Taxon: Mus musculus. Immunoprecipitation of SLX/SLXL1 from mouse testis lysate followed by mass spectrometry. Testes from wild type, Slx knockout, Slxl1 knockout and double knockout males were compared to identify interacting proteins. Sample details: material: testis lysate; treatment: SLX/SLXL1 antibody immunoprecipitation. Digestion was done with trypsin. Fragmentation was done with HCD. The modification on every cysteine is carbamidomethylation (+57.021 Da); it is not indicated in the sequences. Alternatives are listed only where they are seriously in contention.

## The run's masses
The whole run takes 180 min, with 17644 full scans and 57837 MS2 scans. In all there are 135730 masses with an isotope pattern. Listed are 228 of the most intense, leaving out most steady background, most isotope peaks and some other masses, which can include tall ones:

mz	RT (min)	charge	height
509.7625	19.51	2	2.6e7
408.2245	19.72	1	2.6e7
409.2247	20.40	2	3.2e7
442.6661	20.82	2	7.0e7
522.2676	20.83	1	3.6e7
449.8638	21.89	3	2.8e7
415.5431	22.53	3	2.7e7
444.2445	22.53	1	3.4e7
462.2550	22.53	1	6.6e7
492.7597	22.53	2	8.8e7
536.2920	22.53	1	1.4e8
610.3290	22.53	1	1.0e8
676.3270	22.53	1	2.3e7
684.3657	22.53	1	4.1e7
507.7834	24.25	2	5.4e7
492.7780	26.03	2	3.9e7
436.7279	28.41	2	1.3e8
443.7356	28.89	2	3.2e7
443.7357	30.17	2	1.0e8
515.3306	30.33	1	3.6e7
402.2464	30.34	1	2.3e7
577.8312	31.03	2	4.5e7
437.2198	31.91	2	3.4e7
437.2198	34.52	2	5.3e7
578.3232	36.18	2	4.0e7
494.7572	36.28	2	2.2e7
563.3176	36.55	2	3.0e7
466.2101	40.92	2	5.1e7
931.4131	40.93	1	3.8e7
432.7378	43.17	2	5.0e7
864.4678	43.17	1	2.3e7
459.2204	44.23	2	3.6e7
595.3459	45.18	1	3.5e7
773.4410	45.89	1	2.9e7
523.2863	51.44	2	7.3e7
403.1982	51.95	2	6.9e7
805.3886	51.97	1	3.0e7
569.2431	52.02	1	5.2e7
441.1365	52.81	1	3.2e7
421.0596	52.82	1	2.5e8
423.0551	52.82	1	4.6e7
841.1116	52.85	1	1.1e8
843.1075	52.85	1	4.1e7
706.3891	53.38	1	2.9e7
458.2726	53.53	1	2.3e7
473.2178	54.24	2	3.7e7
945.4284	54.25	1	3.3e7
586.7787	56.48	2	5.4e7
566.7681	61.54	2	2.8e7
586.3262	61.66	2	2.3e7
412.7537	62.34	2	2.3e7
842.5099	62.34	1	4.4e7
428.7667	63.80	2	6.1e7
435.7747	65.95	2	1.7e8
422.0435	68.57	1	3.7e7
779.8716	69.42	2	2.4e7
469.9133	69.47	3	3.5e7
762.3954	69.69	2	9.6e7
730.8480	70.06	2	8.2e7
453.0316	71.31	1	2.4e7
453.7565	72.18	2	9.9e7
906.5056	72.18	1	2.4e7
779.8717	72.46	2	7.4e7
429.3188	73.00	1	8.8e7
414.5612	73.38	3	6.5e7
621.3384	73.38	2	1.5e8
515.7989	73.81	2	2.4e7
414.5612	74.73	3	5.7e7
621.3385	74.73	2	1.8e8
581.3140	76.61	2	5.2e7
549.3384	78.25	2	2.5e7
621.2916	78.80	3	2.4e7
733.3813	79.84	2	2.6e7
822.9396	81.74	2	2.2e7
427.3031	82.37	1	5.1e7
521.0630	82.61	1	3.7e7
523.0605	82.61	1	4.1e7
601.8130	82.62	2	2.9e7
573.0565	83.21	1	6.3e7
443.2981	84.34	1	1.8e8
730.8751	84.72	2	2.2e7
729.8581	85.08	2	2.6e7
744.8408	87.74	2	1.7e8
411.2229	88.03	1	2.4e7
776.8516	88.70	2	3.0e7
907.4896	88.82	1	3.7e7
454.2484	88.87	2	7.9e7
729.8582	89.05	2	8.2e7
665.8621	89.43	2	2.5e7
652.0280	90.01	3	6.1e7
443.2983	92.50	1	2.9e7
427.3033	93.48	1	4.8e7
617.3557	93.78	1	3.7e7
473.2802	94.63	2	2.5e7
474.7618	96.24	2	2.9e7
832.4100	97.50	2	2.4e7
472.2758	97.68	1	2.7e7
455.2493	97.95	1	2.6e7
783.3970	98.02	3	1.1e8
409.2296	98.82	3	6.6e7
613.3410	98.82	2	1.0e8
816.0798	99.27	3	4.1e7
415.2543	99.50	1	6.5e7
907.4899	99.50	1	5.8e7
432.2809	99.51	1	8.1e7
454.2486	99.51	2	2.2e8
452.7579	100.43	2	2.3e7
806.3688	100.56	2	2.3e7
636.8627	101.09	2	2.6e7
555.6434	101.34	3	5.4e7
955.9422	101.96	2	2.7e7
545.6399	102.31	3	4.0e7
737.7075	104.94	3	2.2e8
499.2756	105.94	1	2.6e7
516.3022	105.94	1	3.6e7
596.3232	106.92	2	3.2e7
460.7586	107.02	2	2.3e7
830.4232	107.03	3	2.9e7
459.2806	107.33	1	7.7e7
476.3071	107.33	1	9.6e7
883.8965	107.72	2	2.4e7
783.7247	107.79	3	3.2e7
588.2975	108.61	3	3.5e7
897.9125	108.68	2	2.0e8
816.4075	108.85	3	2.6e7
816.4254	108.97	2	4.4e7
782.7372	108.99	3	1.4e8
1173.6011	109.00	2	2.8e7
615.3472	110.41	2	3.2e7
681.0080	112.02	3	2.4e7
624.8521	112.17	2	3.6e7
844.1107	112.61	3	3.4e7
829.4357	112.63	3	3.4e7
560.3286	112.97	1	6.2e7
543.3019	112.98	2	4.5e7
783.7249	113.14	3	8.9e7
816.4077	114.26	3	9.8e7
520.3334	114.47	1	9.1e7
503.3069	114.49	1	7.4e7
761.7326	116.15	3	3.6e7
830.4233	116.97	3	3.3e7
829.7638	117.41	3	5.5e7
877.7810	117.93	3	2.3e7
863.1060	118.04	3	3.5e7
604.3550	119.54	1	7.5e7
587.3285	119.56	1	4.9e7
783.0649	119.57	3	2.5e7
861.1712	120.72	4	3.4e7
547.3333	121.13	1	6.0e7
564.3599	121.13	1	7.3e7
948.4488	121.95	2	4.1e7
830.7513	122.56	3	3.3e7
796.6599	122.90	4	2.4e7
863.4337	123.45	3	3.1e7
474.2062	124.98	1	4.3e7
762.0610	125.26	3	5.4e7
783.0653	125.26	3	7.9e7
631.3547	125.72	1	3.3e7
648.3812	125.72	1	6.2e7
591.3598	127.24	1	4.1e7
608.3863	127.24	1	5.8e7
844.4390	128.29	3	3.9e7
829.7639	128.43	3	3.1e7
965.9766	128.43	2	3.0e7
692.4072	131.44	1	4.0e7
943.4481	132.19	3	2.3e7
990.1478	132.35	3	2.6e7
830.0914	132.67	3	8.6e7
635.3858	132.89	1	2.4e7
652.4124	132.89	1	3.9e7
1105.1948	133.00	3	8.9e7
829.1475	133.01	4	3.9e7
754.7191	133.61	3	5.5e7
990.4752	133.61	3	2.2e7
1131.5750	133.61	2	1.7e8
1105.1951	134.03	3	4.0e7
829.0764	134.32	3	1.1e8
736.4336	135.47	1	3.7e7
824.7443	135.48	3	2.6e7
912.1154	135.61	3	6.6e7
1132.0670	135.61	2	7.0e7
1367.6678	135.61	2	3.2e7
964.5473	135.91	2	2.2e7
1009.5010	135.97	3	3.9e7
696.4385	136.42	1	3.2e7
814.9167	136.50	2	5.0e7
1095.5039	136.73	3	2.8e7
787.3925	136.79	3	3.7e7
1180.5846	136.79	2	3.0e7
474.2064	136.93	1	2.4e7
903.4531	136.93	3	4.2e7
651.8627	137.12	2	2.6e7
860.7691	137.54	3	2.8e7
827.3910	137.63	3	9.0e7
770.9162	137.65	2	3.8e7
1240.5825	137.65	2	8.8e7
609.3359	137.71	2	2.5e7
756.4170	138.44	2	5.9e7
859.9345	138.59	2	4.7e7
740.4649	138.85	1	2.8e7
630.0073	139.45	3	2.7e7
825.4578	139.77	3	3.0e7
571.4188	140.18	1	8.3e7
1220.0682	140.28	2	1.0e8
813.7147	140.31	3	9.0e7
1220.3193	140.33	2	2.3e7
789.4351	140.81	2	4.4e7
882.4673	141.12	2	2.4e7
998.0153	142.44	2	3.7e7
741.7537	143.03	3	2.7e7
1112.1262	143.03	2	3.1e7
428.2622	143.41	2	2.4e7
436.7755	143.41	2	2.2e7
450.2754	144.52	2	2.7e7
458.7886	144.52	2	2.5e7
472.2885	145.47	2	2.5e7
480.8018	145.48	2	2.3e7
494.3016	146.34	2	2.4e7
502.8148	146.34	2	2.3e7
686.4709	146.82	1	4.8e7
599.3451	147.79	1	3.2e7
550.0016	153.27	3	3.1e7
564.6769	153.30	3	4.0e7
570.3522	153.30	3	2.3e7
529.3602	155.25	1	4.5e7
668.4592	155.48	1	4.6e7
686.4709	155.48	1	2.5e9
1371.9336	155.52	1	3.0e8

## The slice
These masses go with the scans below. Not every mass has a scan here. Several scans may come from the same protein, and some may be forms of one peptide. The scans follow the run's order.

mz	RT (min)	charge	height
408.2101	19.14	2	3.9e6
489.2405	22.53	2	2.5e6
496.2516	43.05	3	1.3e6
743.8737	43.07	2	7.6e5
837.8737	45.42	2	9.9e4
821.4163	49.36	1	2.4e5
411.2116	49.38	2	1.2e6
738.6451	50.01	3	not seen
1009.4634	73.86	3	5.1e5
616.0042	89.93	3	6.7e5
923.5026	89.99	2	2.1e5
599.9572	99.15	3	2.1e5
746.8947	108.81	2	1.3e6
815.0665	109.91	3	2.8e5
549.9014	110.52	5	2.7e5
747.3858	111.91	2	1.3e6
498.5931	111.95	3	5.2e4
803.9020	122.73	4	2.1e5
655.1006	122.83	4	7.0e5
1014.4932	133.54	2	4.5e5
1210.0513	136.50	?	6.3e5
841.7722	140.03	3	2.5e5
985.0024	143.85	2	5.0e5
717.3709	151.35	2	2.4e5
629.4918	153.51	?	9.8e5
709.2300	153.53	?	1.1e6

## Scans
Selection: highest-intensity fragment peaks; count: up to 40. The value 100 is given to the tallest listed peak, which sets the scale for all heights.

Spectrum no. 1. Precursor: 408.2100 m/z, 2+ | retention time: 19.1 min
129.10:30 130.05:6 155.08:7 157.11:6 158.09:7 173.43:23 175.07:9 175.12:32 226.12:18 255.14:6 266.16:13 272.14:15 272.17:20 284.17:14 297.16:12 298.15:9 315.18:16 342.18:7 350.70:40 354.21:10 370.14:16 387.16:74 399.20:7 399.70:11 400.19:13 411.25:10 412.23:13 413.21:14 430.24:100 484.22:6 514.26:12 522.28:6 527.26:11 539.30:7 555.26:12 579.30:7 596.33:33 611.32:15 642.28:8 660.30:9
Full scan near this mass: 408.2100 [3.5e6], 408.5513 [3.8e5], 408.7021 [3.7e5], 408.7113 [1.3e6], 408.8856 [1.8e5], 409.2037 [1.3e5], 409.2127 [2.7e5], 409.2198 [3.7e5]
Match: RDGGASPR
Certainty: fairly confident, 95%
From: Histone RNA hairpin-binding protein (Slbp, P97440)
Explained peaks: y1+ 175.12, y2+ 272.17, y4+ 430.24, b2+ 272.14, y1-H2O+ 157.11, y1-NH3+ 158.09, y2-NH3+ 255.14, y4-H2O+ 412.23, y4-NH3+ 413.21, y6-NH3+ 527.26, y7-NH3+ 642.28, prec-H2O++ 399.20, prec-NH3++ 399.70

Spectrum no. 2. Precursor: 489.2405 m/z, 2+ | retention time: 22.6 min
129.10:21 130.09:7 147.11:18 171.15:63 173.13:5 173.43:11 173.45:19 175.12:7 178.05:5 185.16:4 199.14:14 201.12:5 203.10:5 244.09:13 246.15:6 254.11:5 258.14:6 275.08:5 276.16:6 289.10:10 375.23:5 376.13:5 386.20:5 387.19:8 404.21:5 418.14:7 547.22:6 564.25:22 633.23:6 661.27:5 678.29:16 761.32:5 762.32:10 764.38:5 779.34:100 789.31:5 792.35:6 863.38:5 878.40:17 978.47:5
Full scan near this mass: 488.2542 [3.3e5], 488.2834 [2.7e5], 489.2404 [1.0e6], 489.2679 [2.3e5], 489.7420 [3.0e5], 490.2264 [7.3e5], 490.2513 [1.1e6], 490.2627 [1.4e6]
Match: VVTNCQEK
Certainty: confident, 99%
From: Unconventional prefoldin RPB5 interactor (Uri1, Q3TLD5)
Explained peaks: y1+ 147.11, y2+ 276.16, y3+ 404.21, y4+ 564.25, y5+ 678.29, y6+ 779.34, y7+ 878.40, b2+ 199.14, y1-H2O+ 129.10, y1-NH3+ 130.09, y2-H2O+ 258.14, y3-H2O+ 386.20, y3-NH3+ 387.19, y4-NH3+ 547.22, y5-NH3+ 661.27, y6-H2O+ 761.32, y6-NH3+ 762.32, a2+ 171.15, int. VT-CO 173.13, int. VT 201.12, int. NC 275.08, int. CQ 289.10, int. TNC 376.13, int. CQE 418.14

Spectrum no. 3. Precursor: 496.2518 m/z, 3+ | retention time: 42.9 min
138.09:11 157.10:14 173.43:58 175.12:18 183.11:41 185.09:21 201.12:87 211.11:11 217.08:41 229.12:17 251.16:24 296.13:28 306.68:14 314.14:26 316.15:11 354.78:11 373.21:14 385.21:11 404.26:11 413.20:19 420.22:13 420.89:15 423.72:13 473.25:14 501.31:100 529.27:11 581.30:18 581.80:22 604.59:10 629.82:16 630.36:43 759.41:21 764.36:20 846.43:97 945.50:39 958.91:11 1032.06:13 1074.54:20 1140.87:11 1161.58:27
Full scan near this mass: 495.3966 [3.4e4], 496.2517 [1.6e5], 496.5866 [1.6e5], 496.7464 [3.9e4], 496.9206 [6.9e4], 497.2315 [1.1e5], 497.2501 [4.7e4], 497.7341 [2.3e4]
Match: EVPSEVSEEPTKR
Certainty: confident, 99%
From: Unconventional prefoldin RPB5 interactor (Uri1, Q3TLD5)
Explained peaks: y1+ 175.12, y3+ 404.26, y4+ 501.31, y4++ 251.16, y5+ 630.36, y7+ 846.43, y7++ 423.72, y8+ 945.50, y8++ 473.25, y9+ 1074.54, y10+ 1161.58, y10++ 581.30, y11++ 629.82, y11+++ 420.22, b2+ 229.12, b4+ 413.20, y5-H2O++ 306.68, b2-H2O+ 211.11, a2+ 201.12, a4+ 385.21, int. PS-CO 157.10, int. PS 185.09, int. SE 217.08, int. PSE-H2O 296.13, int. PSE 314.14, int. SEV 316.15, y10++ M+1 581.80

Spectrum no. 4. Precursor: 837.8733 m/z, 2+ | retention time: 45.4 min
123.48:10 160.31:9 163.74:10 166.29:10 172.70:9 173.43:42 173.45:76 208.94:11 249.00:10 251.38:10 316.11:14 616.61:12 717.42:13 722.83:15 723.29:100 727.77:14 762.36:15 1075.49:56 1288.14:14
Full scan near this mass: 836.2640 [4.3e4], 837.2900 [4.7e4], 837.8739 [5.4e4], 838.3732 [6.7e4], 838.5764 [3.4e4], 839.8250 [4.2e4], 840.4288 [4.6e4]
Match: ETPGSQPSEPCSGVSR
Certainty: tentative, 60%
From: Microtubule-associated protein 4 (Map4, P27546), if the peptide is right
Explained peaks: y7+ 762.36, y10+ 1075.49, y14++ 722.83

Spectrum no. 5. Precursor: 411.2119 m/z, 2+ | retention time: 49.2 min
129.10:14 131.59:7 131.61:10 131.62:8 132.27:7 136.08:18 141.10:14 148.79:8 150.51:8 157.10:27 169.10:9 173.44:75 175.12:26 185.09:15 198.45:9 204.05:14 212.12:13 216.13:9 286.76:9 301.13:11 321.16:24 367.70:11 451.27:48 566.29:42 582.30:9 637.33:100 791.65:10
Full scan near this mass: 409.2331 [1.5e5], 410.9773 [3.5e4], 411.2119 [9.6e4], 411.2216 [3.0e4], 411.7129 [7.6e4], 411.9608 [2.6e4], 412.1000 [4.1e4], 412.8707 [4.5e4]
Match: SPADIYR
Certainty: confident, 99%
From: Unconventional prefoldin RPB5 interactor (Uri1, Q3TLD5)
Explained peaks: y1+ 175.12, y3+ 451.27, y4+ 566.29, y5+ 637.33, y6++ 367.70, b2+ 185.09, y2-NH3+ 321.16, a2+ 157.10, int. PA-CO 141.10, int. PA 169.10, Y immonium 136.08

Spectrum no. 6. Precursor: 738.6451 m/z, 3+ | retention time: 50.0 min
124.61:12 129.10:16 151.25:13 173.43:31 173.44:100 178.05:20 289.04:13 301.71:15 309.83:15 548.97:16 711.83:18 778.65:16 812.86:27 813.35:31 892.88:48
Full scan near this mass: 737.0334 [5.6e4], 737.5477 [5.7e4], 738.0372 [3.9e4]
Match: ENSVCSDTSESSAADVEDRR
Certainty: tentative, 60%
From: Unconventional prefoldin RPB5 interactor (Uri1, Q3TLD5), if the peptide is right
Explained peaks: y13++ 711.83, y15++ 812.86, y16++ 892.88

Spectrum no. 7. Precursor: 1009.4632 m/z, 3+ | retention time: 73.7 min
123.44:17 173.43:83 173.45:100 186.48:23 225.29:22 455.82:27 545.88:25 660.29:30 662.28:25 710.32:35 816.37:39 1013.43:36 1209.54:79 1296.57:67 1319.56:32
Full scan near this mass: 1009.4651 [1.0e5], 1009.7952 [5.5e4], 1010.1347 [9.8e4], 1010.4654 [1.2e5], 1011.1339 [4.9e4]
Match: VSSEEEKEGADTGVNVVSPVTDSSAASSCK
Certainty: tentative, 60%
From: Unconventional prefoldin RPB5 interactor (Uri1, Q3TLD5), if the peptide is right
Explained peaks: y7+ 710.32, y10+ 1013.43, y12+ 1209.54, y13+ 1296.57, b13+ 1319.56, b13++ 660.29, b16++ 816.37

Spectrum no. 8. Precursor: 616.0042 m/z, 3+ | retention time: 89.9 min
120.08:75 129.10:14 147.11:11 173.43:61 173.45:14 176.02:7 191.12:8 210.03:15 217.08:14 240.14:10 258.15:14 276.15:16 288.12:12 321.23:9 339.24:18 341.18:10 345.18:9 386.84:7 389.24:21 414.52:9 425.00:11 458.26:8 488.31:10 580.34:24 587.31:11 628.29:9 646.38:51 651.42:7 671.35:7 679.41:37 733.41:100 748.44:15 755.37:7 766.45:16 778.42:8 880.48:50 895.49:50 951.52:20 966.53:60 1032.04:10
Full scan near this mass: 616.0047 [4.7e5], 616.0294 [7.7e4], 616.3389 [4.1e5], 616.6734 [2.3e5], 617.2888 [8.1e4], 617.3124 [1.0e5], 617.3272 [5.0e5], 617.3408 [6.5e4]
Match: KPLPSGVSEAFSGTVIEK
Certainty: confident, 99%
From: Unconventional prefoldin RPB5 interactor (Uri1, Q3TLD5)
Explained peaks: y1+ 147.11, y2+ 276.15, y3+ 389.24, y4+ 488.31, y6+ 646.38, y7+ 733.41, y8+ 880.48, y9+ 951.52, b3+ 339.24, b6+ 580.34, b7+ 679.41, b8+ 766.45, b9+ 895.49, b10+ 966.53, y1-H2O+ 129.10, y2-H2O+ 258.15, b3-H2O+ 321.23, b8-H2O+ 748.44, a7+ 651.42, int. SE 217.08, int. SEA 288.12, int. PSGV 341.18, int. SGTV 345.18, F immonium 120.08

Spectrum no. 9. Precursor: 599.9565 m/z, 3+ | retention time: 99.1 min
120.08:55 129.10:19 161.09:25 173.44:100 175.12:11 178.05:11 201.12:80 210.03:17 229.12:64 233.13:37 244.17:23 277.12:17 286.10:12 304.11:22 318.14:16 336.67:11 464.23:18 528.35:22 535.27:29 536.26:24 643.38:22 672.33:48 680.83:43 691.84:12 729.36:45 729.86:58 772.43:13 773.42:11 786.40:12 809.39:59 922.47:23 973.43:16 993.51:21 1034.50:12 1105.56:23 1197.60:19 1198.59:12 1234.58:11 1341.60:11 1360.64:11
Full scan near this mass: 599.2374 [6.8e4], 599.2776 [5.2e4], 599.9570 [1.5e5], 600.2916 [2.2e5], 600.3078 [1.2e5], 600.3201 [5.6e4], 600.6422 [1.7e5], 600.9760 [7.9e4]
Match: TSDIFEADFEN(+0.98)GVKPK
Certainty: confident, 99%
From: Unconventional prefoldin RPB5 interactor (Uri1, Q3TLD5)
Explained peaks: y2+ 244.17, y5+ 528.35, y6+ 643.38, y7+ 772.43, y9+ 1034.50, y10+ 1105.56, y11+ 1234.58, b3+ 304.11, y1-H2O+ 129.10, b3-H2O+ 286.10, a2+ 161.09, F immonium 120.08

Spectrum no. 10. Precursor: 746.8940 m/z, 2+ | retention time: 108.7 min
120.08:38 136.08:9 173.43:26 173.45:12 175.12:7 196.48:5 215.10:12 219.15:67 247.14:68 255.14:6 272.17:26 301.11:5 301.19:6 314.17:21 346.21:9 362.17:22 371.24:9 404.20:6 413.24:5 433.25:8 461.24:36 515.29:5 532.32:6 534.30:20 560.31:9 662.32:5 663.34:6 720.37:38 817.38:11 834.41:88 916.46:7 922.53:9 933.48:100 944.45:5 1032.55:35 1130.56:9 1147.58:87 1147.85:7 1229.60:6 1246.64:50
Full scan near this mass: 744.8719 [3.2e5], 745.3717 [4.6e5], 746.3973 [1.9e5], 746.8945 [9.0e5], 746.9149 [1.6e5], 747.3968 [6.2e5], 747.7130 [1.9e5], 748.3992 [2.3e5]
Match: VFVDVVNGEYVPR
Certainty: confident, 99%
From: Unconventional prefoldin RPB5 interactor (Uri1, Q3TLD5)
Explained peaks: y1+ 175.12, y2+ 272.17, y3+ 371.24, y4+ 534.30, y5+ 663.34, y6+ 720.37, y7+ 834.41, y8+ 933.48, y9+ 1032.55, y10+ 1147.58, y11+ 1246.64, b2+ 247.14, b3+ 346.21, b4+ 461.24, b5+ 560.31, y2-NH3+ 255.14, y7-NH3+ 817.38, y8-NH3+ 916.46, y10-NH3+ 1130.56, a2+ 219.15, a4+ 433.25, int. VD 215.10, int. VDV 314.17, int. FVD 362.17, int. VDVV 413.24, F immonium 120.08, Y immonium 136.08

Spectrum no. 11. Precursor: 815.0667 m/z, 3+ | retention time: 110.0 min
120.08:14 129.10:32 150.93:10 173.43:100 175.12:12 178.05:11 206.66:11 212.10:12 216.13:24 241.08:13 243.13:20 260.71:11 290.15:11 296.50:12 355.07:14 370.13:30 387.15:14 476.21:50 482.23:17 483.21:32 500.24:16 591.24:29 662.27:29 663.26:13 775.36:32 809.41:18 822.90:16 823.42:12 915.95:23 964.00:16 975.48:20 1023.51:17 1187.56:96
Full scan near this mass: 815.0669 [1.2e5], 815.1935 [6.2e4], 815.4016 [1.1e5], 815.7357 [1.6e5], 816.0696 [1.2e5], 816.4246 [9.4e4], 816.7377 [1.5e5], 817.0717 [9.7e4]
Match: QEELLGELESKPDTVIAN(+0.98)GEDR
Certainty: confident, 99%
From: Unconventional prefoldin RPB5 interactor (Uri1, Q3TLD5)
Explained peaks: y1+ 175.12, y2+ 290.15, y4+ 476.21, y5+ 591.24, y6+ 662.27, y7+ 775.36, y9+ 975.48, y11+ 1187.56, y15++ 822.90, y17++ 915.95, b3+ 387.15, b4+ 500.24, b2-NH3+ 241.08, b3-NH3+ 370.13, b4-H2O+ 482.23, b4-NH3+ 483.21, b9-H2O+ 1023.51, int. SK 216.13, int. EL 243.13

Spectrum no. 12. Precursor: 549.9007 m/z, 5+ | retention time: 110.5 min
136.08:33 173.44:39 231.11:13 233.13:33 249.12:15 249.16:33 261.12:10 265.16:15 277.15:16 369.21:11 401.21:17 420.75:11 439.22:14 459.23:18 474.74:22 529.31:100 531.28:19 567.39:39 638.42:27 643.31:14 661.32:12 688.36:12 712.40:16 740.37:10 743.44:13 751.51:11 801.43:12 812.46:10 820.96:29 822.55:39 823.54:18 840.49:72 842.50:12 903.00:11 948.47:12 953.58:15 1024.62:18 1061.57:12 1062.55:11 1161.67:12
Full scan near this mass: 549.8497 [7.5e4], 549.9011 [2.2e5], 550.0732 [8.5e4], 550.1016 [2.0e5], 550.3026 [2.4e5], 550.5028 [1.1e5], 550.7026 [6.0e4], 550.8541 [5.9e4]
Match: EFLSPSLAPYSAIAHHALPTIPERK
Certainty: fairly confident, 90%
From: Unconventional prefoldin RPB5 interactor (Uri1, Q3TLD5)
Explained peaks: y4+ 529.31, y4++ 265.16, y6+ 743.44, y7+ 840.49, y7++ 420.75, y8+ 953.58, y9+ 1024.62, y10+ 1161.67, y15++ 820.96, b6+ 661.32, y15-NH3++ 812.46, b4-H2O+ 459.23, b6-H2O+ 643.31, a2+ 249.12, int. PY-CO 233.13, int. PY 261.12, int. PSLA 369.21, Y immonium 136.08

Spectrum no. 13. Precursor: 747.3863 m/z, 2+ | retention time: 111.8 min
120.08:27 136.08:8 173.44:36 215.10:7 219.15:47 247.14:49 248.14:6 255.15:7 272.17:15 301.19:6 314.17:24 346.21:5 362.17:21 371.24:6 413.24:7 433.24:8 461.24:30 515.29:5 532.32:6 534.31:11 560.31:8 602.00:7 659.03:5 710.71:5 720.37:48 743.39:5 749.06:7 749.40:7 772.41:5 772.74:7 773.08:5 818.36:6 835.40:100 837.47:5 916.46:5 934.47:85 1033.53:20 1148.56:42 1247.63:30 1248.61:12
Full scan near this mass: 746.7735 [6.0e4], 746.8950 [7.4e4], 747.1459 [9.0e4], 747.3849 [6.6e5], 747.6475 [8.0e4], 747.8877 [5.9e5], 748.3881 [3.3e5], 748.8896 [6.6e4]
Compared with scan 10, this peptide measures about 0.98 Da heavier. Recurring here: scan 10's b2+, b3+, b4+, b5+, y2+, y3+, y4+ and y6+. Moved by the same mass: scan 10's y7+ to 835.40, y8+ to 934.47, y9+ to 1033.53, y10+ to 1148.56, y11+ to 1247.63.
Match: VFVDVVN(+0.98)GEYVPR
Certainty: confident, 99%
From: Unconventional prefoldin RPB5 interactor (Uri1, Q3TLD5)
Explained peaks: y2+ 272.17, y3+ 371.24, y4+ 534.31, y6+ 720.37, y7+ 835.40, y8+ 934.47, y9+ 1033.53, y10+ 1148.56, y11+ 1247.63, b2+ 247.14, b3+ 346.21, b4+ 461.24, b5+ 560.31, y2-NH3+ 255.15, y7-NH3+ 818.36, y8-H2O+ 916.46, a2+ 219.15, a4+ 433.24, a5+ 532.32, int. VD 215.10, int. VDV 314.17, int. FVD 362.17, int. VDVV 413.24, F immonium 120.08, Y immonium 136.08

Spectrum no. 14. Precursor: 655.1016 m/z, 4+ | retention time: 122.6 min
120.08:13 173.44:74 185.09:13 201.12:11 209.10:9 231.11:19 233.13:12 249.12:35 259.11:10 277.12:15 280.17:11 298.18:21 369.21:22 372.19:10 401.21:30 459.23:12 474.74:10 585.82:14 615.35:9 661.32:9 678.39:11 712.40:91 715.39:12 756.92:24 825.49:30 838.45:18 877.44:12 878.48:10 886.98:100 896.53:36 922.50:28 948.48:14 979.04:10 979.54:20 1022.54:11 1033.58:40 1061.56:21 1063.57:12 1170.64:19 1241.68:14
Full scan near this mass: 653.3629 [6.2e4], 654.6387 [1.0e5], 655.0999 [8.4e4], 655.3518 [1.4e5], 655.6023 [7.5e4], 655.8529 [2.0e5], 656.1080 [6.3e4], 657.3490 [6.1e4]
Against scan 12, the neutral mass is about 128.09 Da lighter. The peaks in common include that scan's b6+. Moved by the same mass: that scan's y4+ to 401.21 (y3+ here), y6+ to 615.35 (y5+ here), y7+ to 712.40 (y6+ here), y8+ to 825.49 (y7+ here), y9+ to 896.53 (y8+ here).
Match: EFLSPSLAPYSAIAHHALPTIPER
Certainty: confident, 99%
From: Unconventional prefoldin RPB5 interactor (Uri1, Q3TLD5)
Explained peaks: y3+ 401.21, y5+ 615.35, y6+ 712.40, y7+ 825.49, y8+ 896.53, y9+ 1033.58, y10+ 1170.64, y10++ 585.82, y11+ 1241.68, y14++ 756.92, y15++ 838.45, y16++ 886.98, y17++ 922.50, y18++ 979.04, y19++ 1022.54, b2+ 277.12, b6+ 661.32, y16-NH3++ 878.48, b2-H2O+ 259.11, b3-H2O+ 372.19, b4-H2O+ 459.23, a2+ 249.12, int. SP 185.09, int. LS 201.12, int. AH 209.10, int. LSP-H2O 280.17, int. LSP 298.18, int. PSLA 369.21, F immonium 120.08, y18++ M+1 979.54

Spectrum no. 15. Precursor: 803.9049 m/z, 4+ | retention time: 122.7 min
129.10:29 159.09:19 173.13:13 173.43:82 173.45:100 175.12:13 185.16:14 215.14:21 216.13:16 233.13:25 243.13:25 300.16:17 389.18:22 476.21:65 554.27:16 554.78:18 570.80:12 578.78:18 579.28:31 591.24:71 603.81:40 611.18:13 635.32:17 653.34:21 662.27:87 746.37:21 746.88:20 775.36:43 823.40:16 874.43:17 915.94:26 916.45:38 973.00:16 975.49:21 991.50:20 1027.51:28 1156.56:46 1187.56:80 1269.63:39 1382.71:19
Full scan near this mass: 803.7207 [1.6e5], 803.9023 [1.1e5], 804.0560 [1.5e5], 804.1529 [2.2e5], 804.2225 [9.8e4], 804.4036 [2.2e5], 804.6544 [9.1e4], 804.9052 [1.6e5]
Compared with scan 11, the neutral mass is about 769.41 Da heavier. Recurring here: that scan's y1+, y4+, y5+, y6+, y7+, y9+, y11+ and y17++. Shifted by that mass: that scan's b3+ to 1156.56 (b9+ here), b4+ to 1269.63 (b10+ here).
Match: LEELERQEELLGELESKPDTVIAN(+0.98)GEDR
Certainty: fairly confident, 90%
From: Unconventional prefoldin RPB5 interactor (Uri1, Q3TLD5)
Explained peaks: y1+ 175.12, y4+ 476.21, y5+ 591.24, y6+ 662.27, y7+ 775.36, y8+ 874.43, y9+ 975.49, y11+ 1187.56, y17++ 915.94, b2+ 243.13, b8+ 1027.51, b9+ 1156.56, b9++ 578.78, b10+ 1269.63, b10++ 635.32, b11+ 1382.71, a2+ 215.14, int. SK 216.13, int. LGE 300.16, y17++ M+1 916.45

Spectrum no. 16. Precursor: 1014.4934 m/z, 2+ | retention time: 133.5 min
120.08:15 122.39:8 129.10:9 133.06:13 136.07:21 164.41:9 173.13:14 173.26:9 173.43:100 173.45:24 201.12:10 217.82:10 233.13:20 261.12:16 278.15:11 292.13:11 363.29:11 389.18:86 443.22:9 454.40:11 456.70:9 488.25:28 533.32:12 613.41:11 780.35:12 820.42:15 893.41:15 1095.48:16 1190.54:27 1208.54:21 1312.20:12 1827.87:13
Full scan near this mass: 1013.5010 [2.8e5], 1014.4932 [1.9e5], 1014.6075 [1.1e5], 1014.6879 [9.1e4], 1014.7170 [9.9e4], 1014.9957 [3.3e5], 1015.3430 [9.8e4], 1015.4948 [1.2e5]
Match: unassigned

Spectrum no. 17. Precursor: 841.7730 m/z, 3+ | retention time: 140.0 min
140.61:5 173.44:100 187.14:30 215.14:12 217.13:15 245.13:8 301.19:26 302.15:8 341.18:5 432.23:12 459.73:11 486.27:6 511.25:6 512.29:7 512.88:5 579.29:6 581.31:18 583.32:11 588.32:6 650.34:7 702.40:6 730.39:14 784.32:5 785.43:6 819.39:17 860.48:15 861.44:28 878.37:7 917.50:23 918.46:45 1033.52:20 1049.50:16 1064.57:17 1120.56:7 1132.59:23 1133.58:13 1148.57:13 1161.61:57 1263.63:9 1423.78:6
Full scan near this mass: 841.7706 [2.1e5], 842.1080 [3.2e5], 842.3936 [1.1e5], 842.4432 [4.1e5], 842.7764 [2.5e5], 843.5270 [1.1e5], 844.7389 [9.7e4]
Match: TLPDKLSYDVMVPFGPLAFMPGK
Certainty: confident, 99%
From: Unconventional prefoldin RPB5 interactor (Uri1, Q3TLD5)
Explained peaks: y3+ 301.19, y4+ 432.23, y5+ 579.29, y6+ 650.34, y8+ 860.48, y9+ 917.50, y10+ 1064.57, y11+ 1161.61, y11++ 581.31, b2+ 215.14, b9+ 1033.52, b10+ 1132.59, b11+ 1263.63, b13++ 730.39, a2+ 187.14, int. PF-CO 217.13, int. PF 245.13, int. PFG 302.15, int. PDK 341.18, int. PFGPL 512.29, int. PFGPLA 583.32

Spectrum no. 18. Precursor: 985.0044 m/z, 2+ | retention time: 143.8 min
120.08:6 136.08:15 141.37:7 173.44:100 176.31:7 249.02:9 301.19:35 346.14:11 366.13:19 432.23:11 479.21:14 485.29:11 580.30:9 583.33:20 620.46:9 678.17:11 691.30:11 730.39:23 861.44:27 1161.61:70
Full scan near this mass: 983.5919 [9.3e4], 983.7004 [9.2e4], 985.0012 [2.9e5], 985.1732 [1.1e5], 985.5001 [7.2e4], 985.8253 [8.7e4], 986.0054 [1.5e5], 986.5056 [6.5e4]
Against scan 17, this peptide measures about 554.30 Da lighter. Shared peaks include that scan's y3+, y4+ and y11+. Shifted by that mass: that scan's b9+ to 479.21 (b4+ here).
Match: LSYDVMVPFGPLAFMPGK
Certainty: tentative, 60%
From: Unconventional prefoldin RPB5 interactor (Uri1, Q3TLD5), if the peptide is right
Explained peaks: y3+ 301.19, y4+ 432.23, y11+ 1161.61, b4+ 479.21, int. DVM 346.14, int. SYD 366.13, int. PFGPLA 583.33, F immonium 120.08, Y immonium 136.08

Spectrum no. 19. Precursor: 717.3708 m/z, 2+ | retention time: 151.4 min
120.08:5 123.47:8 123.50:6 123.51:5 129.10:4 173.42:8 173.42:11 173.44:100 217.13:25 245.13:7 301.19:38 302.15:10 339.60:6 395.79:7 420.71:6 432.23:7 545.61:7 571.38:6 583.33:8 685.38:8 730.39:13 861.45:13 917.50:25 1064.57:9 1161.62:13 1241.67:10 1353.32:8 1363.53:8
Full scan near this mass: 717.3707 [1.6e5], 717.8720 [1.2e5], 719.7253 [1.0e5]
Against scan 17, the neutral mass is about 1089.57 Da lighter. The peaks in common include that scan's y3+, y4+, y9+, y10+ and y11+.
Match: (+42.01)-MVPFGPLAFMPGK
Certainty: fairly confident, 90%
From: Unconventional prefoldin RPB5 interactor (Uri1, Q3TLD5)
Explained peaks: y3+ 301.19, y4+ 432.23, y9+ 917.50, y10+ 1064.57, y11+ 1161.62, y1-H2O+ 129.10, a2+ 245.13, int. PFGPLA 583.33, F immonium 120.08

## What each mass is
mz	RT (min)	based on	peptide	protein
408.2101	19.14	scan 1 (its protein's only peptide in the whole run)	RDGGASPR	Slbp (rests on one peptide)
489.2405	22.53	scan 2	VVTNCQEK	Uri1
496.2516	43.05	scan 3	EVPSEVSEEPTKR	Uri1
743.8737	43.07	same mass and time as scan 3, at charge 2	EVPSEVSEEPTKR	Uri1
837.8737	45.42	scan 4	ETPGSQPSEPCSGVSR (uncertain)	Map4, if the peptide is right
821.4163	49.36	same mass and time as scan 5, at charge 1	SPADIYR	Uri1
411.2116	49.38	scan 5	SPADIYR	Uri1
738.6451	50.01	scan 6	ENSVCSDTSESSAADVEDRR (uncertain)	Uri1, if the peptide is right
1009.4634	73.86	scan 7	VSSEEEKEGADTGVNVVSPVTDSSAASSCK (uncertain)	Uri1, if the peptide is right
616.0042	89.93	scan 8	KPLPSGVSEAFSGTVIEK	Uri1
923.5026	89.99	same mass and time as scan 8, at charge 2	KPLPSGVSEAFSGTVIEK	Uri1
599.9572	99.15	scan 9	TSDIFEADFEN(+0.98)GVKPK	Uri1
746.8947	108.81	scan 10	VFVDVVNGEYVPR	Uri1
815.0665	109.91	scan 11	QEELLGELESKPDTVIAN(+0.98)GEDR	Uri1
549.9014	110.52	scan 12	EFLSPSLAPYSAIAHHALPTIPERK	Uri1
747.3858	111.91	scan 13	VFVDVVN(+0.98)GEYVPR	Uri1
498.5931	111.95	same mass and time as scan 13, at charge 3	VFVDVVN(+0.98)GEYVPR	Uri1
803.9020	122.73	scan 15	LEELERQEELLGELESKPDTVIAN(+0.98)GEDR	Uri1
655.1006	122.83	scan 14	EFLSPSLAPYSAIAHHALPTIPER	Uri1
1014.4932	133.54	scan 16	unlabelled	-
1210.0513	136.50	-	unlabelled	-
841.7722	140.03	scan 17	TLPDKLSYDVMVPFGPLAFMPGK	Uri1
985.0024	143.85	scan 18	LSYDVMVPFGPLAFMPGK (uncertain)	Uri1, if the peptide is right
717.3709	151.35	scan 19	(+42.01)-MVPFGPLAFMPGK	Uri1
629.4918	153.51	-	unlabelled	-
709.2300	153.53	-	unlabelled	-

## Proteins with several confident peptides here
- Scans 2, 3, 5, 8, 9, 10, 11, 12, 13, 14, 15, 17 and 19: 12 peptides of Unconventional prefoldin RPB5 interactor (Uri1, Q3TLD5). These scans cover residues 38-45, 65-87, 185-200, 212-239, 384-403 and 463-518 of its 531 residues. Scans 6, 7 and 18 may belong here too.